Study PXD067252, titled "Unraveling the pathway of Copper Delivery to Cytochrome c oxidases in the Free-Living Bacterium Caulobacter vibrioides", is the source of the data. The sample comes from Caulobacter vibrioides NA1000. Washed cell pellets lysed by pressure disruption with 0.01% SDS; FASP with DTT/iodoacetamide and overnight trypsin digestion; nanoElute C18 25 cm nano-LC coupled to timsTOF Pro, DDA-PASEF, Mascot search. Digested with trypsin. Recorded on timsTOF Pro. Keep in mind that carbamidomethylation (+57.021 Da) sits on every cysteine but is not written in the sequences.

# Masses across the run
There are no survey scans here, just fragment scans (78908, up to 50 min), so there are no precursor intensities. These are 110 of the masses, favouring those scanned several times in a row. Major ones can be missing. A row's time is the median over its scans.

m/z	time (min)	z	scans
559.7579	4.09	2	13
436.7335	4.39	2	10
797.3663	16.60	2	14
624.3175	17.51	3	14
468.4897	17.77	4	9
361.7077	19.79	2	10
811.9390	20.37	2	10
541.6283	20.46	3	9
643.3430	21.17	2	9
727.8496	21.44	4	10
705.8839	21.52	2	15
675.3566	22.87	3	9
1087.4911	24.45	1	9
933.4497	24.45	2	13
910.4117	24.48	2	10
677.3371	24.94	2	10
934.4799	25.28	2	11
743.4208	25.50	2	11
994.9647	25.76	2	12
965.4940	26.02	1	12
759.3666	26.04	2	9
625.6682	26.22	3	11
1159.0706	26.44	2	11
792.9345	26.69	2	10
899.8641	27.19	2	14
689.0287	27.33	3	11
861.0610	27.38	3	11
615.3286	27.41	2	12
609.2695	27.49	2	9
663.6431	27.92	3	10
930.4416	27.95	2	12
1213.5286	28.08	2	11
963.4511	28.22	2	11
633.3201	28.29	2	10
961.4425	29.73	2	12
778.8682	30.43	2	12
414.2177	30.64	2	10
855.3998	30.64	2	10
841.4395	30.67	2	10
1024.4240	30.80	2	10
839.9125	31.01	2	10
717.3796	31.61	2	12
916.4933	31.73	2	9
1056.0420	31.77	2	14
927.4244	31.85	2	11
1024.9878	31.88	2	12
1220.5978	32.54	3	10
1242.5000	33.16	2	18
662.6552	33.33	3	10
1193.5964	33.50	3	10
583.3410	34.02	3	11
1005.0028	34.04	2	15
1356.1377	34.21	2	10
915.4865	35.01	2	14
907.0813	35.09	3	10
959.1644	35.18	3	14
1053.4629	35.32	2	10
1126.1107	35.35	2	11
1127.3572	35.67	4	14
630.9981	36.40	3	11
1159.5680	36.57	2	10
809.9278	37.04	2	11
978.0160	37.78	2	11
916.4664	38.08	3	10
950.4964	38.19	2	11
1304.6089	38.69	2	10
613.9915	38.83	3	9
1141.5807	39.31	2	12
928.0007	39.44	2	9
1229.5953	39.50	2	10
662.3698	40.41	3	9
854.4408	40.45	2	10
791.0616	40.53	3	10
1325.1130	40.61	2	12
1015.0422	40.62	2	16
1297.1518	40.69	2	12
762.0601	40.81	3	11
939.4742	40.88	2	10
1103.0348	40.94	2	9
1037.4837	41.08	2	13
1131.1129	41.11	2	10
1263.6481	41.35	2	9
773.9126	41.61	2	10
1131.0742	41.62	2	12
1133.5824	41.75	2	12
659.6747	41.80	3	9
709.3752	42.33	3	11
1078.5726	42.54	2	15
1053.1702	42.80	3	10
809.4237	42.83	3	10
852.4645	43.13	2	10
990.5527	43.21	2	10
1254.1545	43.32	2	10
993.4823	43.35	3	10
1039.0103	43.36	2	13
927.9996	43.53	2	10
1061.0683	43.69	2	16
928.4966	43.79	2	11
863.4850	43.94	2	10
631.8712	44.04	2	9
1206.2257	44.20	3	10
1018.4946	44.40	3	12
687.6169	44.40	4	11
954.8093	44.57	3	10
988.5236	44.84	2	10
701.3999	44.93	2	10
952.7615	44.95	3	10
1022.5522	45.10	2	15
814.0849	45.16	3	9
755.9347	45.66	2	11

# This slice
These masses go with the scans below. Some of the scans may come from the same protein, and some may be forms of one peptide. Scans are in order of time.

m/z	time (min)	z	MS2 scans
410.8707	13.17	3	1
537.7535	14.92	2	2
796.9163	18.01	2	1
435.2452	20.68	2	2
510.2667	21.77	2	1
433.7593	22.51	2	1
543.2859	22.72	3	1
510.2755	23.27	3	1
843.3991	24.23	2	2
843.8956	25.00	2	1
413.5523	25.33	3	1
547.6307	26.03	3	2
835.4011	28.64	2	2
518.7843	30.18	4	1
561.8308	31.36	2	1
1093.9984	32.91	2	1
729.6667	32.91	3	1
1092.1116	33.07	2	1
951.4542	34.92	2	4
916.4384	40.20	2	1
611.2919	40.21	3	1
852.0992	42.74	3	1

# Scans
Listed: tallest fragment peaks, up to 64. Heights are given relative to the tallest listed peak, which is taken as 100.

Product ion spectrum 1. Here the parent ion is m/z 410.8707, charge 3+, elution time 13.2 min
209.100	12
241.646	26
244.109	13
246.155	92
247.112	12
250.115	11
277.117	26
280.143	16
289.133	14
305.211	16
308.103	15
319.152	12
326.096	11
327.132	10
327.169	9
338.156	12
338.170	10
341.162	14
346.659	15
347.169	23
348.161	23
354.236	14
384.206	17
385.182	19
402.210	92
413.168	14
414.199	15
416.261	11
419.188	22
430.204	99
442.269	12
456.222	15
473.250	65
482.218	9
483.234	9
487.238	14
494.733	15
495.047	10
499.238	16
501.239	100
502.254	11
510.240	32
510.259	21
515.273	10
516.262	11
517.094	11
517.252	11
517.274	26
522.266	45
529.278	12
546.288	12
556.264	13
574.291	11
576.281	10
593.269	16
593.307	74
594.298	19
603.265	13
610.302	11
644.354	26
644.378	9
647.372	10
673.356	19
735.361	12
Candidates, best first:
1. RSGEAHAFEAR [0.99]
Source protein: Glutamate synthase [NADPH] large chain (gltB, A0A0H3CDU5)
Fragment assignments:
209.100	12	n/a
241.646	26	n/a
244.109	13	n/a
246.155	92	y2
247.112	12	n/a
250.115	11	n/a
277.117	26	n/a
280.143	16	n/a
289.133	14	n/a
305.211	16	n/a
308.103	15	n/a
319.152	12	n/a
326.096	11	n/a
327.132	10	n/a
327.169	9	n/a
338.156	12	n/a
338.170	10	n/a
341.162	14	n/a
346.659	15	b7-NH3 2+
347.169	23	n/a
348.161	23	n/a
354.236	14	n/a
384.206	17	n/a
385.182	19	n/a
402.210	92	a4
413.168	14	n/a
414.199	15	n/a
416.261	11	n/a
419.188	22	n/a
430.204	99	b4
442.269	12	n/a
456.222	15	n/a
473.250	65	n/a
482.218	9	n/a
483.234	9	b5-H2O
487.238	14	n/a
494.733	15	n/a
495.047	10	n/a
499.238	16	n/a
501.239	100	b5
502.254	11	n/a
510.240	32	n/a
510.259	21	n/a
515.273	10	n/a
516.262	11	n/a
517.094	11	n/a
517.252	11	n/a
517.274	26	n/a
522.266	45	y4
529.278	12	n/a
546.288	12	n/a
556.264	13	n/a
574.291	11	n/a
576.281	10	y5-NH3
593.269	16	n/a
593.307	74	y5
594.298	19	n/a
603.265	13	n/a
610.302	11	n/a
644.354	26	n/a
644.378	9	n/a
647.372	10	n/a
673.356	19	n/a
735.361	12	n/a

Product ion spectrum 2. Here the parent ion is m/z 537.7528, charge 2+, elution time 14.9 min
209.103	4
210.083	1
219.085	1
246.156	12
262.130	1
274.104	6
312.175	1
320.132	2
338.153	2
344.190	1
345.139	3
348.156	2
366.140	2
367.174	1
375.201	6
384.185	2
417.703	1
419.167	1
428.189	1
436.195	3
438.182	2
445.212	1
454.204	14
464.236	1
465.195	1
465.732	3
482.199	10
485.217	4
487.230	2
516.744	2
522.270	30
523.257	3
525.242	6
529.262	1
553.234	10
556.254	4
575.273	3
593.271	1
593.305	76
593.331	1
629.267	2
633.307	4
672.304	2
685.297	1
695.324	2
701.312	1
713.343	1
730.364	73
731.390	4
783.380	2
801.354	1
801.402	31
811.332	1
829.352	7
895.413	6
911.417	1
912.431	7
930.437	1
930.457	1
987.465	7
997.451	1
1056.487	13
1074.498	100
Compared with scan 1, the neutral mass is about 156.10 Da lighter. The peaks in common include scan 1's y2, y4 and y5. Shifted by that mass: scan 1's b4 to 274.104 (b3 here), b5 to 345.139 (b4 here).
Candidates, best first:
1. SGEAHAFEAR [0.99]
Source protein: Glutamate synthase [NADPH] large chain (gltB, A0A0H3CDU5)
Fragment assignments:
209.103	4	AH internal
210.083	1	n/a
219.085	1	n/a
246.156	12	y2
262.130	1	n/a
274.104	6	b3
312.175	1	n/a
320.132	2	n/a
338.153	2	n/a
344.190	1	n/a
345.139	3	b4
348.156	2	AFE internal
366.140	2	n/a
367.174	1	n/a
375.201	6	y3
384.185	2	n/a
417.703	1	n/a
419.167	1	n/a
428.189	1	n/a
436.195	3	n/a
438.182	2	n/a
445.212	1	n/a
454.204	14	a5
464.236	1	n/a
465.195	1	n/a
465.732	3	y8 2+
482.199	10	b5
485.217	4	HAFE internal
487.230	2	n/a
516.744	2	n/a
522.270	30	y4
523.257	3	n/a
525.242	6	a6
529.262	1	n/a
553.234	10	b6
556.254	4	n/a
575.273	3	n/a
593.271	1	n/a
593.305	76	y5
593.331	1	n/a
629.267	2	n/a
633.307	4	n/a
672.304	2	n/a
685.297	1	n/a
695.324	2	n/a
701.312	1	n/a
713.343	1	y6-NH3
730.364	73	y6
731.390	4	n/a
783.380	2	y7-H2O
801.354	1	a8
801.402	31	y7
811.332	1	b8-H2O
829.352	7	b8
895.413	6	n/a
911.417	1	n/a
912.431	7	y8-H2O
930.437	1	y8
930.457	1	n/a
987.465	7	y9
997.451	1	n/a
1056.487	13	n/a
1074.498	100	parent

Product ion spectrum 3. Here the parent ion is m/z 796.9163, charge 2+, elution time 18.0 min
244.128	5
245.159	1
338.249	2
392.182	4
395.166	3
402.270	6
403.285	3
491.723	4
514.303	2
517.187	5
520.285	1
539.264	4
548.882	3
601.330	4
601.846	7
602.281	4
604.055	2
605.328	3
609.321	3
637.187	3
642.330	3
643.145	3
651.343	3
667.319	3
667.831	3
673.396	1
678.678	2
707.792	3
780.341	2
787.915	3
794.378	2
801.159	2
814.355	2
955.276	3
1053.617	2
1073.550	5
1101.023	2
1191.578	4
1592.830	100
Candidates, best first:
1. LYDKPSTDRDAAIK [0.90]
Source protein: Deoxyribodipyrimidine photo-lyase (CCNA_01495, A0A0H3C7H5)
Fragment assignments:
244.128	5	n/a
245.159	1	n/a
338.249	2	n/a
392.182	4	b3
395.166	3	n/a
402.270	6	y4
403.285	3	n/a
491.723	4	n/a
514.303	2	n/a
517.187	5	n/a
520.285	1	b4
539.264	4	n/a
548.882	3	n/a
601.330	4	y11 2+
601.846	7	n/a
602.281	4	n/a
604.055	2	n/a
605.328	3	n/a
609.321	3	n/a
637.187	3	n/a
642.330	3	n/a
643.145	3	n/a
651.343	3	n/a
667.319	3	b12 2+
667.831	3	n/a
673.396	1	y6
678.678	2	n/a
707.792	3	n/a
780.341	2	n/a
787.915	3	parent-H2O 2+
794.378	2	n/a
801.159	2	n/a
814.355	2	n/a
955.276	3	n/a
1053.617	2	n/a
1073.550	5	y10
1101.023	2	n/a
1191.578	4	b10
1592.830	100	parent

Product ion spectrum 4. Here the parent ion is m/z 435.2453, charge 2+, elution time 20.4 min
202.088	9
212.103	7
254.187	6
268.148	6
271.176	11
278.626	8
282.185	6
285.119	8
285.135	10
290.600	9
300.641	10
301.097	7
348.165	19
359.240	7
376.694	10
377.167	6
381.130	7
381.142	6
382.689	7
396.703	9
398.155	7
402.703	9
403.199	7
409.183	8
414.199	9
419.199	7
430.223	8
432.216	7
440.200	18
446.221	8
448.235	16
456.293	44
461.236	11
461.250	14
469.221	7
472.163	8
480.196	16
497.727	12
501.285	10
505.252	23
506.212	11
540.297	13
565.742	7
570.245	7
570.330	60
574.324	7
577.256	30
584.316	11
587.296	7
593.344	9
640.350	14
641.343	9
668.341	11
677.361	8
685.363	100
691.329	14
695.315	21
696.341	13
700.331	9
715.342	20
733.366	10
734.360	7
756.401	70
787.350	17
Candidates, best first:
1. IADNPALR [0.99]
Source protein: Deoxyribodipyrimidine photo-lyase (CCNA_01495, A0A0H3C7H5)
Fragment assignments:
202.088	9	n/a
212.103	7	n/a
254.187	6	n/a
268.148	6	n/a
271.176	11	y2-NH3
278.626	8	n/a
282.185	6	n/a
285.119	8	n/a
285.135	10	n/a
290.600	9	n/a
300.641	10	n/a
301.097	7	n/a
348.165	19	n/a
359.240	7	y3
376.694	10	n/a
377.167	6	n/a
381.130	7	n/a
381.142	6	n/a
382.689	7	n/a
396.703	9	n/a
398.155	7	n/a
402.703	9	n/a
403.199	7	n/a
409.183	8	n/a
414.199	9	b4
419.199	7	n/a
430.223	8	n/a
432.216	7	n/a
440.200	18	n/a
446.221	8	n/a
448.235	16	n/a
456.293	44	y4
461.236	11	n/a
461.250	14	n/a
469.221	7	n/a
472.163	8	n/a
480.196	16	n/a
497.727	12	n/a
501.285	10	n/a
505.252	23	n/a
506.212	11	n/a
540.297	13	n/a
565.742	7	n/a
570.245	7	n/a
570.330	60	y5
574.324	7	n/a
577.256	30	n/a
584.316	11	n/a
587.296	7	n/a
593.344	9	n/a
640.350	14	n/a
641.343	9	n/a
668.341	11	y6-NH3
677.361	8	b7-H2O
685.363	100	y6
691.329	14	n/a
695.315	21	n/a
696.341	13	n/a
700.331	9	n/a
715.342	20	n/a
733.366	10	n/a
734.360	7	n/a
756.401	70	y7
787.350	17	n/a

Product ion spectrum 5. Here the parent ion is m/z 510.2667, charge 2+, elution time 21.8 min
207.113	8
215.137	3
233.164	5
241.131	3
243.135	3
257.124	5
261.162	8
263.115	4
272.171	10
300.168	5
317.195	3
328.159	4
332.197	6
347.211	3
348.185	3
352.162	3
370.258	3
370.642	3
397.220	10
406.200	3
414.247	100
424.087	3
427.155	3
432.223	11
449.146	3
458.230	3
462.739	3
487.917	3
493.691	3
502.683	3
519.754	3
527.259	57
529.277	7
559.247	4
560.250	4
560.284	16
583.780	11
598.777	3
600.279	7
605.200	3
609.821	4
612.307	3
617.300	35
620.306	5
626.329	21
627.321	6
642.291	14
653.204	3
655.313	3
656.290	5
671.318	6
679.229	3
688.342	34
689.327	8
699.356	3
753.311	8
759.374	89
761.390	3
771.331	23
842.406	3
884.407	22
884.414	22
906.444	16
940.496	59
Candidates, best first:
1. LFAAGQAGER [0.99]
Source protein: Glutamate synthase [NADPH] large chain (gltB, A0A0H3CDU5)
Fragment assignments:
207.113	8	n/a
215.137	3	n/a
233.164	5	a2
241.131	3	n/a
243.135	3	n/a
257.124	5	AGQ internal
261.162	8	b2
263.115	4	n/a
272.171	10	n/a
300.168	5	n/a
317.195	3	n/a
328.159	4	n/a
332.197	6	b3
347.211	3	n/a
348.185	3	n/a
352.162	3	n/a
370.258	3	n/a
370.642	3	n/a
397.220	10	n/a
406.200	3	n/a
414.247	100	n/a
424.087	3	n/a
427.155	3	n/a
432.223	11	y4
449.146	3	n/a
458.230	3	n/a
462.739	3	n/a
487.917	3	n/a
493.691	3	n/a
502.683	3	n/a
519.754	3	n/a
527.259	57	n/a
529.277	7	n/a
559.247	4	n/a
560.250	4	n/a
560.284	16	y5
583.780	11	n/a
598.777	3	n/a
600.279	7	y6-NH3
605.200	3	n/a
609.821	4	n/a
612.307	3	n/a
617.300	35	y6
620.306	5	n/a
626.329	21	n/a
627.321	6	n/a
642.291	14	n/a
653.204	3	n/a
655.313	3	n/a
656.290	5	n/a
671.318	6	y7-NH3
679.229	3	n/a
688.342	34	y7
689.327	8	n/a
699.356	3	b8-NH3
753.311	8	n/a
759.374	89	y8
761.390	3	n/a
771.331	23	n/a
842.406	3	n/a
884.407	22	n/a
884.414	22	n/a
906.444	16	y9
940.496	59	n/a
Apparently also in the isolation window: AYLEDGTRPDPAAR [z=3] - y3 317.195, y4 414.247, y5 529.277, y6 626.329, y9 940.496

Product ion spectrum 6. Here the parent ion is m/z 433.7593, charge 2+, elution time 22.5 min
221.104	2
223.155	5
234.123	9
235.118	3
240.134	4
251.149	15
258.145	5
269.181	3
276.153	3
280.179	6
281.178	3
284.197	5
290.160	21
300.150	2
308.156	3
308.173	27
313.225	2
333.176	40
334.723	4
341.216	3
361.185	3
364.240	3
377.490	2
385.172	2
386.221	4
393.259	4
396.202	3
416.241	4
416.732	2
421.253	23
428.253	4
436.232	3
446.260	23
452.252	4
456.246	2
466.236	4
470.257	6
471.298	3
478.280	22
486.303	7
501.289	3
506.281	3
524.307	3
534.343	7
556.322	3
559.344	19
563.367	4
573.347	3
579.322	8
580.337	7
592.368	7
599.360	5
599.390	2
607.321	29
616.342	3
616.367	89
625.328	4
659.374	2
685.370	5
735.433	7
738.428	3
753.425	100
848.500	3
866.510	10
Candidates, best first:
1. IHGLLGEK [0.99]
Source protein: Glutamate synthase [NADPH] large chain (gltB, A0A0H3CDU5)
Fragment assignments:
221.104	2	n/a
223.155	5	a2
234.123	9	n/a
235.118	3	n/a
240.134	4	n/a
251.149	15	b2
258.145	5	y2-H2O
269.181	3	n/a
276.153	3	y2
280.179	6	y5 2+
281.178	3	n/a
284.197	5	GLL internal
290.160	21	b3-H2O
300.150	2	n/a
308.156	3	n/a
308.173	27	b3
313.225	2	n/a
333.176	40	y3
334.723	4	n/a
341.216	3	GLLG internal
361.185	3	n/a
364.240	3	n/a
377.490	2	n/a
385.172	2	n/a
386.221	4	n/a
393.259	4	a4
396.202	3	n/a
416.241	4	n/a
416.732	2	n/a
421.253	23	b4
428.253	4	y4-H2O
436.232	3	n/a
446.260	23	y4
452.252	4	n/a
456.246	2	n/a
466.236	4	n/a
470.257	6	n/a
471.298	3	n/a
478.280	22	n/a
486.303	7	n/a
501.289	3	n/a
506.281	3	n/a
524.307	3	n/a
534.343	7	b5
556.322	3	n/a
559.344	19	y5
563.367	4	n/a
573.347	3	b6-H2O
579.322	8	n/a
580.337	7	n/a
592.368	7	n/a
599.360	5	n/a
599.390	2	n/a
607.321	29	n/a
616.342	3	n/a
616.367	89	y6
625.328	4	n/a
659.374	2	n/a
685.370	5	n/a
735.433	7	n/a
738.428	3	n/a
753.425	100	y7
848.500	3	n/a
866.510	10	parent

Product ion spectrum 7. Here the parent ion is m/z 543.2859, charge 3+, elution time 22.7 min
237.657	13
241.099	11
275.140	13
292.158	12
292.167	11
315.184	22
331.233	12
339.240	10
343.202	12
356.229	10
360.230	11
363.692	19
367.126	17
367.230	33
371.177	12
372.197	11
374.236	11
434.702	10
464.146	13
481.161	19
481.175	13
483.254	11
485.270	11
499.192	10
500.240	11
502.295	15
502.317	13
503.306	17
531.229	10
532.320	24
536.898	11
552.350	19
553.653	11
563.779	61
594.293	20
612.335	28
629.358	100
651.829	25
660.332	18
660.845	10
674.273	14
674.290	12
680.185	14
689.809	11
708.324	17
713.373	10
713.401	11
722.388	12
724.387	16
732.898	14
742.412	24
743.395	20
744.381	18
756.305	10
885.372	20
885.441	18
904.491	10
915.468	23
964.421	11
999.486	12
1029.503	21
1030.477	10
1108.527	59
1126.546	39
Candidates, best first:
1. YKPLPNGDNPNSAIK [0.99]
Source protein: Glutamate synthase [NADPH] large chain (gltB, A0A0H3CDU5)
Fragment assignments:
237.657	13	n/a
241.099	11	n/a
275.140	13	b2-NH3
292.158	12	n/a
292.167	11	b2
315.184	22	y6 2+
331.233	12	y3
339.240	10	KPL internal
343.202	12	n/a
356.229	10	n/a
360.230	11	n/a
363.692	19	y7-NH3 2+
367.126	17	n/a
367.230	33	n/a
371.177	12	n/a
372.197	11	b3-NH3
374.236	11	n/a
434.702	10	n/a
464.146	13	n/a
481.161	19	n/a
481.175	13	n/a
483.254	11	PNSAI internal
485.270	11	b4-NH3
499.192	10	n/a
500.240	11	b9 2+
502.295	15	b4
502.317	13	n/a
503.306	17	n/a
531.229	10	n/a
532.320	24	n/a
536.898	11	n/a
552.350	19	n/a
553.653	11	n/a
563.779	61	y11 2+
594.293	20	n/a
612.335	28	y6-NH3
629.358	100	y6
651.829	25	n/a
660.332	18	y13-NH3 2+
660.845	10	n/a
674.273	14	n/a
674.290	12	n/a
680.185	14	n/a
689.809	11	n/a
708.324	17	n/a
713.373	10	n/a
713.401	11	b6
722.388	12	n/a
724.387	16	y14-NH3 2+
732.898	14	y14 2+
742.412	24	n/a
743.395	20	y7
744.381	18	n/a
756.305	10	n/a
885.372	20	n/a
885.441	18	b8
904.491	10	n/a
915.468	23	y9
964.421	11	n/a
999.486	12	b9
1029.503	21	y10
1030.477	10	n/a
1108.527	59	y11-H2O
1126.546	39	y11

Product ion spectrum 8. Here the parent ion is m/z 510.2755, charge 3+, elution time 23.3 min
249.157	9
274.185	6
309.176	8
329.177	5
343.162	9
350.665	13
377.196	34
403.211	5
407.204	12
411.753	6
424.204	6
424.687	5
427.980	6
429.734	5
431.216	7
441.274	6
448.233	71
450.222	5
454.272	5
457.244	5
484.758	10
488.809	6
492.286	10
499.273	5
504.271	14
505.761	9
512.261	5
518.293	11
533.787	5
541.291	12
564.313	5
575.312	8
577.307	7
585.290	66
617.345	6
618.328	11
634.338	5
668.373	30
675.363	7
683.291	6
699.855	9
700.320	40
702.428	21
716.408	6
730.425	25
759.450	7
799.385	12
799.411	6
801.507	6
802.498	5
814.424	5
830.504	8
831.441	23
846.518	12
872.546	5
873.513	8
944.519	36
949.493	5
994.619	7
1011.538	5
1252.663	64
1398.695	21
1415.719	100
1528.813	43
Candidates, best first:
1. LYSRPIVDHAMAR [0.99]
Source protein: Deoxyribodipyrimidine photo-lyase (CCNA_01495, A0A0H3C7H5)
Fragment assignments:
249.157	9	a2
274.185	6	n/a
309.176	8	b5 2+
329.177	5	n/a
343.162	9	n/a
350.665	13	y6 2+
377.196	34	y3
403.211	5	n/a
407.204	12	YSR internal
411.753	6	n/a
424.204	6	n/a
424.687	5	n/a
427.980	6	n/a
429.734	5	n/a
431.216	7	n/a
441.274	6	n/a
448.233	71	y4
450.222	5	n/a
454.272	5	n/a
457.244	5	n/a
484.758	10	n/a
488.809	6	n/a
492.286	10	n/a
499.273	5	n/a
504.271	14	parent-H2O 3+
505.761	9	n/a
512.261	5	n/a
518.293	11	n/a
533.787	5	n/a
541.291	12	b9 2+
564.313	5	n/a
575.312	8	n/a
577.307	7	n/a
585.290	66	y5
617.345	6	b5
618.328	11	y11-NH3 2+
634.338	5	n/a
668.373	30	n/a
675.363	7	n/a
683.291	6	y6-NH3
699.855	9	y12-NH3 2+
700.320	40	y6
702.428	21	a6
716.408	6	n/a
730.425	25	b6
759.450	7	n/a
799.385	12	y7
799.411	6	n/a
801.507	6	n/a
802.498	5	n/a
814.424	5	n/a
830.504	8	n/a
831.441	23	n/a
846.518	12	n/a
872.546	5	n/a
873.513	8	n/a
944.519	36	b8
949.493	5	n/a
994.619	7	n/a
1011.538	5	n/a
1252.663	64	y11
1398.695	21	y12-NH3
1415.719	100	y12
1528.813	43	parent

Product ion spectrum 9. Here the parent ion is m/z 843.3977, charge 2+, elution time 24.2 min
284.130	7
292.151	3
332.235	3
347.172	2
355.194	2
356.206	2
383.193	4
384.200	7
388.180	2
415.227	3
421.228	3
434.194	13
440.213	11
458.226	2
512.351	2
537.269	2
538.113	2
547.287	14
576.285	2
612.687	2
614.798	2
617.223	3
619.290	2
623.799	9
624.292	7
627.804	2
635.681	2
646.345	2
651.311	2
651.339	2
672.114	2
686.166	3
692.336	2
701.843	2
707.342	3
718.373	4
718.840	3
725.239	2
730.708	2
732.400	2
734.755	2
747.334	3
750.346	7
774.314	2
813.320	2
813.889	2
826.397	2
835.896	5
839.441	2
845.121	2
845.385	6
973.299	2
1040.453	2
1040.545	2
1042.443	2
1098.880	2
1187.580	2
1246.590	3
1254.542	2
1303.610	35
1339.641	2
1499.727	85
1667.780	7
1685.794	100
Candidates, best first:
1. GEPVGPNGGQM[Oxidation]VISGDR [0.99]
Source protein: Histidinol-phosphatase (CCNA_02335, A0A0H3CA67)
Fragment assignments:
284.130	7	n/a
292.151	3	n/a
332.235	3	n/a
347.172	2	y3
355.194	2	n/a
356.206	2	n/a
383.193	4	b4
384.200	7	n/a
388.180	2	n/a
415.227	3	n/a
421.228	3	n/a
434.194	13	y4
440.213	11	b5
458.226	2	n/a
512.351	2	n/a
537.269	2	b6
538.113	2	n/a
547.287	14	y5
576.285	2	n/a
612.687	2	n/a
614.798	2	y12-H2O 2+
617.223	3	n/a
619.290	2	n/a
623.799	9	y12 2+
624.292	7	n/a
627.804	2	n/a
635.681	2	n/a
646.345	2	y6
651.311	2	b7
651.339	2	n/a
672.114	2	n/a
686.166	3	n/a
692.336	2	n/a
701.843	2	y14 2+
707.342	3	n/a
718.373	4	n/a
718.840	3	n/a
725.239	2	n/a
730.708	2	n/a
732.400	2	n/a
734.755	2	n/a
747.334	3	b9-H2O
750.346	7	n/a
774.314	2	n/a
813.320	2	n/a
813.889	2	n/a
826.397	2	n/a
835.896	5	n/a
839.441	2	n/a
845.121	2	n/a
845.385	6	n/a
973.299	2	n/a
1040.453	2	b11
1040.545	2	n/a
1042.443	2	n/a
1098.880	2	n/a
1187.580	2	n/a
1246.590	3	y12
1254.542	2	n/a
1303.610	35	y13
1339.641	2	b14
1499.727	85	y15
1667.780	7	n/a
1685.794	100	parent

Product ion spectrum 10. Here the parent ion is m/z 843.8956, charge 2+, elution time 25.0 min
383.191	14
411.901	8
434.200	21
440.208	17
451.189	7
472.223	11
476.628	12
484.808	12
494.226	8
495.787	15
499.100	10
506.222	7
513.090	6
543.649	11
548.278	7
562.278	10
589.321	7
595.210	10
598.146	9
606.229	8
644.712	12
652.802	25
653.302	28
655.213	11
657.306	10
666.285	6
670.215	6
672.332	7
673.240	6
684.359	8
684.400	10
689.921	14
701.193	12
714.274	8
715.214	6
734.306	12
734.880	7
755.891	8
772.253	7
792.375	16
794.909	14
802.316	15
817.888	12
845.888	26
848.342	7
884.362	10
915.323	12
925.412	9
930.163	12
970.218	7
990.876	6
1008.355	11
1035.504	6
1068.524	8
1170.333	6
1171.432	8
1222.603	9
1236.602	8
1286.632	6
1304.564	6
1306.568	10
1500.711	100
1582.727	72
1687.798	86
Candidates, best first: none found

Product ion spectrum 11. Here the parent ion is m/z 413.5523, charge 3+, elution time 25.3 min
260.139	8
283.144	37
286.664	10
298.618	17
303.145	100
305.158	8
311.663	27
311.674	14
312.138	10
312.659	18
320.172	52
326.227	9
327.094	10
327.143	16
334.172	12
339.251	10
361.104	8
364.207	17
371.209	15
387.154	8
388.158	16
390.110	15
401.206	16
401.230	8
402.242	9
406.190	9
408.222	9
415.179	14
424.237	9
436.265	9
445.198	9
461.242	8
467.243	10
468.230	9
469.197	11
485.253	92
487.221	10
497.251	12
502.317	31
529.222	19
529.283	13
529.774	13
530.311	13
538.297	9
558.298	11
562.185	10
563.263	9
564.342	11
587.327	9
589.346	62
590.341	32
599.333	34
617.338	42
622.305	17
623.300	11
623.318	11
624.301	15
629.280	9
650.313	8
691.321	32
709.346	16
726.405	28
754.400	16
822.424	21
Candidates, best first:
1. YRPLSHYFR [0.99]
Source protein: Glutamate synthase [NADPH] large chain (gltB, A0A0H3CDU5)
Fragment assignments:
260.139	8	n/a
283.144	37	n/a
286.664	10	n/a
298.618	17	n/a
303.145	100	b2-NH3
305.158	8	y2-NH3
311.663	27	y4 2+
311.674	14	n/a
312.138	10	n/a
312.659	18	n/a
320.172	52	b2
326.227	9	n/a
327.094	10	n/a
327.143	16	n/a
334.172	12	n/a
339.251	10	n/a
361.104	8	n/a
364.207	17	n/a
371.209	15	n/a
387.154	8	n/a
388.158	16	n/a
390.110	15	n/a
401.206	16	n/a
401.230	8	n/a
402.242	9	n/a
406.190	9	n/a
408.222	9	n/a
415.179	14	n/a
424.237	9	n/a
436.265	9	n/a
445.198	9	n/a
461.242	8	n/a
467.243	10	y3-H2O
468.230	9	y3-NH3
469.197	11	n/a
485.253	92	y3
487.221	10	n/a
497.251	12	n/a
502.317	31	a4
529.222	19	n/a
529.283	13	y8-H2O 2+
529.774	13	y8-NH3 2+
530.311	13	b4
538.297	9	y8 2+
558.298	11	n/a
562.185	10	n/a
563.263	9	n/a
564.342	11	n/a
587.327	9	n/a
589.346	62	a5
590.341	32	n/a
599.333	34	b5-H2O
617.338	42	b5
622.305	17	y4
623.300	11	n/a
623.318	11	n/a
624.301	15	n/a
629.280	9	n/a
650.313	8	n/a
691.321	32	y5-H2O
709.346	16	y5
726.405	28	a6
754.400	16	b6
822.424	21	y6

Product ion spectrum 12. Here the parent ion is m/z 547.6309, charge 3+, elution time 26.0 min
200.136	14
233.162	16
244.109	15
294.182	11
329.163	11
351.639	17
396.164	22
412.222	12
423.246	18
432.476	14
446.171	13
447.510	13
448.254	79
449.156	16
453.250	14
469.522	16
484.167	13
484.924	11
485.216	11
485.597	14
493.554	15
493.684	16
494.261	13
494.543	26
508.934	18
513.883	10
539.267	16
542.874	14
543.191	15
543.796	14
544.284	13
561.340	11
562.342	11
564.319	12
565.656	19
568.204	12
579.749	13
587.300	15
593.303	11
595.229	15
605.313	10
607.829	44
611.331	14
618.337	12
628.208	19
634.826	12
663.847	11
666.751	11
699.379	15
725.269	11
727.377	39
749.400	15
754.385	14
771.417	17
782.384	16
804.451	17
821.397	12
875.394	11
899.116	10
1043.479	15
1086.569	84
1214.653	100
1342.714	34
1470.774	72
Candidates, best first:
1. VAQGAKPGEGGQLPGFK [0.99]
Source protein: Glutamate synthase [NADPH] large chain (gltB, A0A0H3CDU5)
Fragment assignments:
200.136	14	n/a
233.162	16	n/a
244.109	15	n/a
294.182	11	y2
329.163	11	n/a
351.639	17	n/a
396.164	22	n/a
412.222	12	KPGE internal
423.246	18	n/a
432.476	14	n/a
446.171	13	n/a
447.510	13	n/a
448.254	79	y4
449.156	16	n/a
453.250	14	n/a
469.522	16	n/a
484.167	13	n/a
484.924	11	n/a
485.216	11	n/a
485.597	14	n/a
493.554	15	n/a
493.684	16	n/a
494.261	13	n/a
494.543	26	n/a
508.934	18	n/a
513.883	10	n/a
539.267	16	n/a
542.874	14	n/a
543.191	15	n/a
543.796	14	n/a
544.284	13	n/a
561.340	11	y5
562.342	11	n/a
564.319	12	n/a
565.656	19	n/a
568.204	12	n/a
579.749	13	n/a
587.300	15	n/a
593.303	11	n/a
595.229	15	n/a
605.313	10	n/a
607.829	44	y12 2+
611.331	14	n/a
618.337	12	n/a
628.208	19	n/a
634.826	12	n/a
663.847	11	n/a
666.751	11	n/a
699.379	15	n/a
725.269	11	n/a
727.377	39	y15-NH3 2+
749.400	15	n/a
754.385	14	n/a
771.417	17	y16 2+
782.384	16	n/a
804.451	17	n/a
821.397	12	n/a
875.394	11	n/a
899.116	10	n/a
1043.479	15	n/a
1086.569	84	y11
1214.653	100	y12
1342.714	34	y14
1470.774	72	y15

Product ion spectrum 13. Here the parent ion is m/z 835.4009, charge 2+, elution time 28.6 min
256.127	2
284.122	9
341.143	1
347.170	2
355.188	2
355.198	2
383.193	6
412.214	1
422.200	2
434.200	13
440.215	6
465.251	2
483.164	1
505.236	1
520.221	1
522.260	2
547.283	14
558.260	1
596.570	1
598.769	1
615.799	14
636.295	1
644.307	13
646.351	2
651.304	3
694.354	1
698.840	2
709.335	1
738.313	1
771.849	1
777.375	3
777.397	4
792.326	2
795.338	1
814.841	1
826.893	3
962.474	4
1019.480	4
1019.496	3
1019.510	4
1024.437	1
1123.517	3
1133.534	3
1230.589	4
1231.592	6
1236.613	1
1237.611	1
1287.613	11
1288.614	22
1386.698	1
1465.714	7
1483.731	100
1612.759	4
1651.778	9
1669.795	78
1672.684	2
Against scan 9, this peptide measures about 15.99 Da lighter. Recurring here: that scan's b4, b5, b7, y3, y4, y5 and y6. Shifted by that mass, divided by the ion's charge: that scan's b11 to 1024.437, y12 to 1230.589, y12 2+ to 615.799, y13 to 1287.613, y15 to 1483.731.
Candidates, best first:
1. GEPVGPNGGQMVISGDR [0.99]
Source protein: Histidinol-phosphatase (CCNA_02335, A0A0H3CA67)
Fragment assignments:
256.127	2	a3
284.122	9	b3
341.143	1	n/a
347.170	2	y3
355.188	2	n/a
355.198	2	a4
383.193	6	b4
412.214	1	n/a
422.200	2	b5-H2O
434.200	13	y4
440.215	6	b5
465.251	2	n/a
483.164	1	n/a
505.236	1	n/a
520.221	1	n/a
522.260	2	n/a
547.283	14	y5
558.260	1	y11-H2O 2+
596.570	1	n/a
598.769	1	n/a
615.799	14	y12 2+
636.295	1	n/a
644.307	13	y13 2+
646.351	2	y6
651.304	3	b7
694.354	1	n/a
698.840	2	n/a
709.335	1	n/a
738.313	1	n/a
771.849	1	n/a
777.375	3	n/a
777.397	4	y7
792.326	2	n/a
795.338	1	n/a
814.841	1	n/a
826.893	3	parent-NH3 2+
962.474	4	y9
1019.480	4	n/a
1019.496	3	y10
1019.510	4	n/a
1024.437	1	b11
1123.517	3	b12
1133.534	3	y11
1230.589	4	y12
1231.592	6	n/a
1236.613	1	b13
1237.611	1	b13 iso1
1287.613	11	y13
1288.614	22	n/a
1386.698	1	y14
1465.714	7	y15-H2O
1483.731	100	y15
1612.759	4	y16
1651.778	9	n/a
1669.795	78	parent
1672.684	2	n/a

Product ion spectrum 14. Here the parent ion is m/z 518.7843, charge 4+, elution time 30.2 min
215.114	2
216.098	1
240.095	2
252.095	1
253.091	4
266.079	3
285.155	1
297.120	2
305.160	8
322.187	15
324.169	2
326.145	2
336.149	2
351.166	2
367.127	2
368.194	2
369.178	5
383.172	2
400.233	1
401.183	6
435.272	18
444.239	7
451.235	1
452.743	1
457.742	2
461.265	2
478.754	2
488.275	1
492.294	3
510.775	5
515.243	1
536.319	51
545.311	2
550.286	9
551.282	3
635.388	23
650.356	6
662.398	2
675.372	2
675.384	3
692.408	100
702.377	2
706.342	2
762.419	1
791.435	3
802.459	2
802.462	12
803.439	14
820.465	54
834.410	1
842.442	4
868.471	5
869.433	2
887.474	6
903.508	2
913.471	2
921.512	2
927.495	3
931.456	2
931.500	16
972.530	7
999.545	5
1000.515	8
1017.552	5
Candidates, best first: no confident match
Several fragments fit a peptide of similar m/z: NTQGVTIFR [z=2] - b2 216.098, y2 322.187, y3 435.272, y4 536.319, y5 635.388, y6 692.408, y7 820.465, y8 921.512

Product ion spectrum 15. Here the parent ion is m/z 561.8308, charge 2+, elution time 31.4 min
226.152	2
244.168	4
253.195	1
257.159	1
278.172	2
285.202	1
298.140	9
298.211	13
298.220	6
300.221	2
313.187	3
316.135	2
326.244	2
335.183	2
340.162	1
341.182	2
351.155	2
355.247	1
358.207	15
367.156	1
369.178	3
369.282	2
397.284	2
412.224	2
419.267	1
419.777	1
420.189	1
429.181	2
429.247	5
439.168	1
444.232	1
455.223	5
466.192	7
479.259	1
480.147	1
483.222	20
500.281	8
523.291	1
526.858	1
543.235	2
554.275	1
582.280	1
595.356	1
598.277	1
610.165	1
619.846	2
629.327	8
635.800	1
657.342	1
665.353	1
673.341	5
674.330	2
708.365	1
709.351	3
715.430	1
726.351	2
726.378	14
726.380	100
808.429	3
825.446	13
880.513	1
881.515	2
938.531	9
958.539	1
Candidates, best first:
1. ALLVPEAANPK [0.99]
Source protein: Glutamate synthase [NADPH] large chain (gltB, A0A0H3CDU5)
Fragment assignments:
226.152	2	n/a
244.168	4	y2
253.195	1	n/a
257.159	1	n/a
278.172	2	n/a
285.202	1	n/a
298.140	9	PEA internal
298.211	13	b3
298.220	6	n/a
300.221	2	n/a
313.187	3	n/a
316.135	2	n/a
326.244	2	LLV internal
335.183	2	n/a
340.162	1	n/a
341.182	2	y3-NH3
351.155	2	n/a
355.247	1	n/a
358.207	15	y3
367.156	1	n/a
369.178	3	PEAA internal
369.282	2	n/a
397.284	2	b4
412.224	2	y4-NH3
419.267	1	n/a
419.777	1	n/a
420.189	1	n/a
429.181	2	n/a
429.247	5	y4
439.168	1	n/a
444.232	1	n/a
455.223	5	n/a
466.192	7	n/a
479.259	1	n/a
480.147	1	n/a
483.222	20	PEAAN internal
500.281	8	y5
523.291	1	n/a
526.858	1	n/a
543.235	2	n/a
554.275	1	n/a
582.280	1	n/a
595.356	1	n/a
598.277	1	n/a
610.165	1	n/a
619.846	2	n/a
629.327	8	y6
635.800	1	n/a
657.342	1	n/a
665.353	1	n/a
673.341	5	n/a
674.330	2	n/a
708.365	1	y7-H2O
709.351	3	y7-NH3
715.430	1	n/a
726.351	2	n/a
726.378	14	y7
726.380	100	n/a
808.429	3	y8-NH3
825.446	13	y8
880.513	1	n/a
881.515	2	n/a
938.531	9	y9
958.539	1	b10-H2O

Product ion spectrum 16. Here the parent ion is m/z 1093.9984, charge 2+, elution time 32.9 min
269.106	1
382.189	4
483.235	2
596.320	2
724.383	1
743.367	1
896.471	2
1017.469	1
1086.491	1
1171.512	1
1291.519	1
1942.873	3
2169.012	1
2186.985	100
Candidates, best first:
1. LMHTLQTACDTGDYELYR [0.90]
Source protein: Glutamate synthase [NADPH] large chain (gltB, A0A0H3CDU5)
Fragment assignments:
269.106	1	n/a
382.189	4	b3
483.235	2	b4
596.320	2	b5
724.383	1	b6
743.367	1	y5
896.471	2	b8
1017.469	1	n/a
1086.491	1	n/a
1171.512	1	b10
1291.519	1	y10
1942.873	3	y16
2169.012	1	n/a
2186.985	100	parent

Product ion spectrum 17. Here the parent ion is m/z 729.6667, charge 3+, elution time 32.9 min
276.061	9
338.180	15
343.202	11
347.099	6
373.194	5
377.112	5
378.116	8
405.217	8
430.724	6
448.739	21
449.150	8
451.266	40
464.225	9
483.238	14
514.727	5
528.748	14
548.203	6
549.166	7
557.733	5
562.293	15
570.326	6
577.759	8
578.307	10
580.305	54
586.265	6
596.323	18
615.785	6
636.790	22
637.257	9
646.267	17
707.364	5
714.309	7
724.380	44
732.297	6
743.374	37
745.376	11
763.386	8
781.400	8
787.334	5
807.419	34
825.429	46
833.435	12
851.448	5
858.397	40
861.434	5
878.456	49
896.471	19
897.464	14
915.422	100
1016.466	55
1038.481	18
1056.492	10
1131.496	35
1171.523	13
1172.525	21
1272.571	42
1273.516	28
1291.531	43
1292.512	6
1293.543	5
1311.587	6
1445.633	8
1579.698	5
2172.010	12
The same neutral mass as scan 16, at another charge and at about the same time. Shared peaks include scan 16's b4, b5, b6, b8, b10, y5 and y10.
Candidates, best first:
1. LMHTLQTACDTGDYELYR [0.99]
Source protein: Glutamate synthase [NADPH] large chain (gltB, A0A0H3CDU5)
Fragment assignments:
276.061	9	n/a
338.180	15	y2
343.202	11	n/a
347.099	6	ACD internal
373.194	5	n/a
377.112	5	CDT internal
378.116	8	n/a
405.217	8	n/a
430.724	6	n/a
448.739	21	b8 2+
449.150	8	n/a
451.266	40	y3
464.225	9	n/a
483.238	14	b4
514.727	5	n/a
528.748	14	b9 2+
548.203	6	n/a
549.166	7	n/a
557.733	5	y9-NH3 2+
562.293	15	y4-H2O
570.326	6	n/a
577.759	8	b10-NH3 2+
578.307	10	b5-H2O
580.305	54	y4
586.265	6	b10 2+
596.323	18	b5
615.785	6	n/a
636.790	22	b11 2+
637.257	9	y10-H2O 2+
646.267	17	y10 2+
707.364	5	n/a
714.309	7	b13-NH3 2+
724.380	44	b6
732.297	6	n/a
743.374	37	y5
745.376	11	n/a
763.386	8	n/a
781.400	8	n/a
787.334	5	y13-H2O 2+
807.419	34	b7-H2O
825.429	46	b7
833.435	12	n/a
851.448	5	n/a
858.397	40	y6
861.434	5	n/a
878.456	49	b8-H2O
896.471	19	b8
897.464	14	n/a
915.422	100	y7
1016.466	55	y8
1038.481	18	b9-H2O
1056.492	10	b9
1131.496	35	y9
1171.523	13	b10
1172.525	21	n/a
1272.571	42	b11
1273.516	28	y10-H2O
1291.531	43	y10
1292.512	6	n/a
1293.543	5	n/a
1311.587	6	b12-H2O
1445.633	8	n/a
1579.698	5	n/a
2172.010	12	n/a

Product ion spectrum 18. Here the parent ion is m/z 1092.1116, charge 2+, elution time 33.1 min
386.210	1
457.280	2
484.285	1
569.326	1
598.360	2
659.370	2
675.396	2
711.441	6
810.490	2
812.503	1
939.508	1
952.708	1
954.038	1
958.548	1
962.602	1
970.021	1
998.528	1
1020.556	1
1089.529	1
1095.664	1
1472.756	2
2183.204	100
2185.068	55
Candidates, best first:
1. AKADVILVAGGVGGTGASPQTSVK [0.60]
Source protein: Glutamate synthase [NADPH] large chain (gltB, A0A0H3CDU5), if the peptide is right
Fragment assignments:
386.210	1	b4
457.280	2	n/a
484.285	1	n/a
569.326	1	n/a
598.360	2	b6
659.370	2	y6
675.396	2	n/a
711.441	6	b7
810.490	2	n/a
812.503	1	n/a
939.508	1	n/a
952.708	1	n/a
954.038	1	n/a
958.548	1	n/a
962.602	1	n/a
970.021	1	n/a
998.528	1	n/a
1020.556	1	n/a
1089.529	1	n/a
1095.664	1	n/a
1472.756	2	y17
2183.204	100	parent
2185.068	55	n/a

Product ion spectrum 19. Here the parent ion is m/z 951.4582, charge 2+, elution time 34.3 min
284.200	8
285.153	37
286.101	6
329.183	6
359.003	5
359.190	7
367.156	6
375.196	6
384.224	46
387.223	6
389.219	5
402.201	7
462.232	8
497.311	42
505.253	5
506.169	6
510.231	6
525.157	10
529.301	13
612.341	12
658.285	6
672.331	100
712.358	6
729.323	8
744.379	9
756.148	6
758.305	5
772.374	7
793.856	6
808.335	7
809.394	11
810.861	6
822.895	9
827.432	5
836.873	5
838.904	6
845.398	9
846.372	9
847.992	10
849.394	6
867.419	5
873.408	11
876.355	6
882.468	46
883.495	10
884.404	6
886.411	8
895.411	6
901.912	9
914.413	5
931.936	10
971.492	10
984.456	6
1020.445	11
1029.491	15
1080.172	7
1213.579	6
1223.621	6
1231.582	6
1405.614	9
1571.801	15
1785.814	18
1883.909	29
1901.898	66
Candidates, best first:
1. NVAVIDCTM[Oxidation]PLPAEEAR [0.99]
Source protein: Glutamate synthase [NADPH] large chain (gltB, A0A0H3CDU5)
Fragment assignments:
284.200	8	n/a
285.153	37	b3
286.101	6	n/a
329.183	6	n/a
359.003	5	n/a
359.190	7	n/a
367.156	6	n/a
375.196	6	y3
384.224	46	b4
387.223	6	n/a
389.219	5	n/a
402.201	7	n/a
462.232	8	n/a
497.311	42	b5
505.253	5	n/a
506.169	6	n/a
510.231	6	n/a
525.157	10	n/a
529.301	13	n/a
612.341	12	b6
658.285	6	n/a
672.331	100	y6
712.358	6	n/a
729.323	8	n/a
744.379	9	n/a
756.148	6	n/a
758.305	5	n/a
772.374	7	b7
793.856	6	n/a
808.335	7	n/a
809.394	11	y14 2+
810.861	6	n/a
822.895	9	n/a
827.432	5	n/a
836.873	5	n/a
838.904	6	n/a
845.398	9	n/a
846.372	9	n/a
847.992	10	n/a
849.394	6	n/a
867.419	5	n/a
873.408	11	b8
876.355	6	n/a
882.468	46	y8
883.495	10	n/a
884.404	6	n/a
886.411	8	n/a
895.411	6	n/a
901.912	9	n/a
914.413	5	n/a
931.936	10	n/a
971.492	10	n/a
984.456	6	n/a
1020.445	11	b9
1029.491	15	y9
1080.172	7	n/a
1213.579	6	b11-NH3
1223.621	6	n/a
1231.582	6	n/a
1405.614	9	y12
1571.801	15	n/a
1785.814	18	n/a
1883.909	29	n/a
1901.898	66	parent

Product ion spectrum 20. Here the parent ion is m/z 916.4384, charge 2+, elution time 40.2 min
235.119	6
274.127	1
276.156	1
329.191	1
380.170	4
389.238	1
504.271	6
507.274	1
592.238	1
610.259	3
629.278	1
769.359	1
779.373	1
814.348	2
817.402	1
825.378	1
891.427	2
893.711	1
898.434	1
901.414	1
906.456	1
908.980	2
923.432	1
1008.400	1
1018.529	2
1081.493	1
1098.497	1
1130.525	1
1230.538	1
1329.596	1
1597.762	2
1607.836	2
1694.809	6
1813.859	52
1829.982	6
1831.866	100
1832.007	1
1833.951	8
Candidates, best first:
1. HPYTEWLGNMVDLEK [0.99]
Source protein: Glutamate synthase [NADPH] large chain (gltB, A0A0H3CDU5)
Fragment assignments:
235.119	6	b2
274.127	1	n/a
276.156	1	y2
329.191	1	n/a
380.170	4	b3-H2O
389.238	1	y3
504.271	6	y4
507.274	1	n/a
592.238	1	n/a
610.259	3	b5-H2O
629.278	1	n/a
769.359	1	n/a
779.373	1	n/a
814.348	2	b6
817.402	1	n/a
825.378	1	n/a
891.427	2	n/a
893.711	1	n/a
898.434	1	n/a
901.414	1	n/a
906.456	1	n/a
908.980	2	n/a
923.432	1	n/a
1008.400	1	n/a
1018.529	2	y9
1081.493	1	b9-NH3
1098.497	1	b9
1130.525	1	n/a
1230.538	1	n/a
1329.596	1	n/a
1597.762	2	y13
1607.836	2	n/a
1694.809	6	y14
1813.859	52	n/a
1829.982	6	n/a
1831.866	100	parent
1832.007	1	n/a
1833.951	8	n/a

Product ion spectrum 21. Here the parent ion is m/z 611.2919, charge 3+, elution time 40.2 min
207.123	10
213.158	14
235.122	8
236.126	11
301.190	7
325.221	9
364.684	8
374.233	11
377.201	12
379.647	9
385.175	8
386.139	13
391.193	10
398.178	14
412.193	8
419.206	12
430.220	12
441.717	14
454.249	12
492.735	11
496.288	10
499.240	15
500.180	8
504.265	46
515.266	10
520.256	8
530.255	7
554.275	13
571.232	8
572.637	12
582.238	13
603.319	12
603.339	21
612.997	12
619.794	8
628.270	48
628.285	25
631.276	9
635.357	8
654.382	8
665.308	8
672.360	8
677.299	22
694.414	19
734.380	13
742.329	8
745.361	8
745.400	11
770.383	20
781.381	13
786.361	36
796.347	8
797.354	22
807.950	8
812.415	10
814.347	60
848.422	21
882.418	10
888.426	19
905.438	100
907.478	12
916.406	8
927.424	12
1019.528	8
Same neutral mass as scan 20, at another charge and at about the same time. Shared peaks include that scan's b2, b6 and y4.
Candidates, best first:
1. HPYTEWLGNMVDLEK [0.99]
Source protein: Glutamate synthase [NADPH] large chain (gltB, A0A0H3CDU5)
Fragment assignments:
207.123	10	a2
213.158	14	n/a
235.122	8	b2
236.126	11	n/a
301.190	7	n/a
325.221	9	n/a
364.684	8	n/a
374.233	11	n/a
377.201	12	n/a
379.647	9	n/a
385.175	8	n/a
386.139	13	n/a
391.193	10	n/a
398.178	14	b3
412.193	8	n/a
419.206	12	n/a
430.220	12	n/a
441.717	14	n/a
454.249	12	n/a
492.735	11	b8 2+
496.288	10	n/a
499.240	15	n/a
500.180	8	n/a
504.265	46	y4
515.266	10	n/a
520.256	8	n/a
530.255	7	n/a
554.275	13	n/a
571.232	8	n/a
572.637	12	n/a
582.238	13	n/a
603.319	12	n/a
603.339	21	y5
612.997	12	n/a
619.794	8	n/a
628.270	48	b5
628.285	25	n/a
631.276	9	n/a
635.357	8	n/a
654.382	8	n/a
665.308	8	n/a
672.360	8	n/a
677.299	22	n/a
694.414	19	n/a
734.380	13	y6
742.329	8	n/a
745.361	8	n/a
745.400	11	n/a
770.383	20	n/a
781.381	13	n/a
786.361	36	a6
796.347	8	b6-H2O
797.354	22	n/a
807.950	8	n/a
812.415	10	n/a
814.347	60	b6
848.422	21	y7
882.418	10	n/a
888.426	19	y8-NH3
905.438	100	y8
907.478	12	n/a
916.406	8	n/a
927.424	12	b7
1019.528	8	n/a

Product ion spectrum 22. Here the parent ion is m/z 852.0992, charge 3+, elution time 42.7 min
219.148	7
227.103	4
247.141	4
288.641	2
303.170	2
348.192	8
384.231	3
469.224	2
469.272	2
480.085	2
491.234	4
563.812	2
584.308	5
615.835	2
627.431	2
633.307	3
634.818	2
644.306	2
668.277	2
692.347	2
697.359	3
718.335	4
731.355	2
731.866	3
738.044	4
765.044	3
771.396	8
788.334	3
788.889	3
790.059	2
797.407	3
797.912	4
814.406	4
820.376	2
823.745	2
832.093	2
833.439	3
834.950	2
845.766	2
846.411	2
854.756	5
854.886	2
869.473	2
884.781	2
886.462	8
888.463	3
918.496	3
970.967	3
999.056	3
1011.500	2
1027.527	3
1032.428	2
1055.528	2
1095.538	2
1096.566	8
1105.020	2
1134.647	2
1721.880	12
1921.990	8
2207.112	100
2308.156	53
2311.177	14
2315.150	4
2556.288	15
Candidates, best first:
1. FVTPGMSLGALSPEAHGALNIAMNR [0.90]
Source protein: Glutamate synthase [NADPH] large chain (gltB, A0A0H3CDU5)
Fragment assignments:
219.148	7	a2
227.103	4	PE internal
247.141	4	b2
288.641	2	n/a
303.170	2	n/a
348.192	8	b3
384.231	3	n/a
469.224	2	n/a
469.272	2	n/a
480.085	2	n/a
491.234	4	y4
563.812	2	n/a
584.308	5	y11 2+
615.835	2	n/a
627.431	2	n/a
633.307	3	b6
634.818	2	n/a
644.306	2	n/a
668.277	2	n/a
692.347	2	n/a
697.359	3	y13 2+
718.335	4	n/a
731.355	2	n/a
731.866	3	y14-H2O 2+
738.044	4	n/a
765.044	3	n/a
771.396	8	n/a
788.334	3	n/a
788.889	3	y15-NH3 2+
790.059	2	n/a
797.407	3	y15 2+
797.912	4	y15 2+ iso1
814.406	4	n/a
820.376	2	n/a
823.745	2	n/a
832.093	2	n/a
833.439	3	n/a
834.950	2	n/a
845.766	2	n/a
846.411	2	n/a
854.756	5	n/a
854.886	2	n/a
869.473	2	n/a
884.781	2	n/a
886.462	8	n/a
888.463	3	n/a
918.496	3	n/a
970.967	3	n/a
999.056	3	n/a
1011.500	2	n/a
1027.527	3	n/a
1032.428	2	n/a
1055.528	2	y21 2+
1095.538	2	y22-NH3 2+
1096.566	8	y10
1105.020	2	n/a
1134.647	2	n/a
1721.880	12	y17
1921.990	8	y19
2207.112	100	y22
2308.156	53	y23
2311.177	14	n/a
2315.150	4	n/a
2556.288	15	n/a

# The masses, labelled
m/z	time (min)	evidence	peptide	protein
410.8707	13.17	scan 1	RSGEAHAFEAR	gltB
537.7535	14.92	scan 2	SGEAHAFEAR	gltB
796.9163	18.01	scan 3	LYDKPSTDRDAAIK	Deoxyribodipyrimidine photo-lyase (A0A0H3C7H5)
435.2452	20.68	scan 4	IADNPALR	Deoxyribodipyrimidine photo-lyase (A0A0H3C7H5)
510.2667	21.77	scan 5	LFAAGQAGER	gltB
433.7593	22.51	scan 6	IHGLLGEK	gltB
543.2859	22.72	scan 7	YKPLPNGDNPNSAIK	gltB
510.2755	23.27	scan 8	LYSRPIVDHAMAR	Deoxyribodipyrimidine photo-lyase (A0A0H3C7H5)
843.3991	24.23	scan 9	GEPVGPNGGQM[Oxidation]VISGDR	Histidinol-phosphatase (A0A0H3CA67)
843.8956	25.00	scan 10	unknown	-
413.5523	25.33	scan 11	YRPLSHYFR	gltB
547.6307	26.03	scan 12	VAQGAKPGEGGQLPGFK	gltB
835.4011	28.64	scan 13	GEPVGPNGGQMVISGDR	Histidinol-phosphatase (A0A0H3CA67)
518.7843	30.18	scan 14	unknown	-
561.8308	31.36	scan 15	ALLVPEAANPK	gltB
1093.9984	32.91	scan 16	LMHTLQTACDTGDYELYR	gltB
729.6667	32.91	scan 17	LMHTLQTACDTGDYELYR	gltB
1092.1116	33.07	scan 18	AKADVILVAGGVGGTGASPQTSVK (uncertain)	gltB, if the peptide is right
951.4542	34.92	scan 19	NVAVIDCTM[Oxidation]PLPAEEAR	gltB
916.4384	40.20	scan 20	HPYTEWLGNMVDLEK	gltB
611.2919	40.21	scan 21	HPYTEWLGNMVDLEK	gltB
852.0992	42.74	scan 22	FVTPGMSLGALSPEAHGALNIAMNR	gltB

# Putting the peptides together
- Scans 1, 2, 5, 6, 7, 11, 12, 15, 16, 17, 19, 20, 21 and 22: 12 peptides of Glutamate synthase [NADPH] large chain (gltB, A0A0H3CDU5). These scans cover residues 325-335, 441-455, 516-524, 582-606, 812-840, 882-906, 923-937, 961-977 and 1364-1373 of its 1508 residues. Scan 18 may belong here too.
- Scans 3, 4 and 8: 3 peptides of Deoxyribodipyrimidine photo-lyase (CCNA_01495, A0A0H3C7H5). These scans cover residues 27-34, 112-125 and 461-473 of its 483 residues.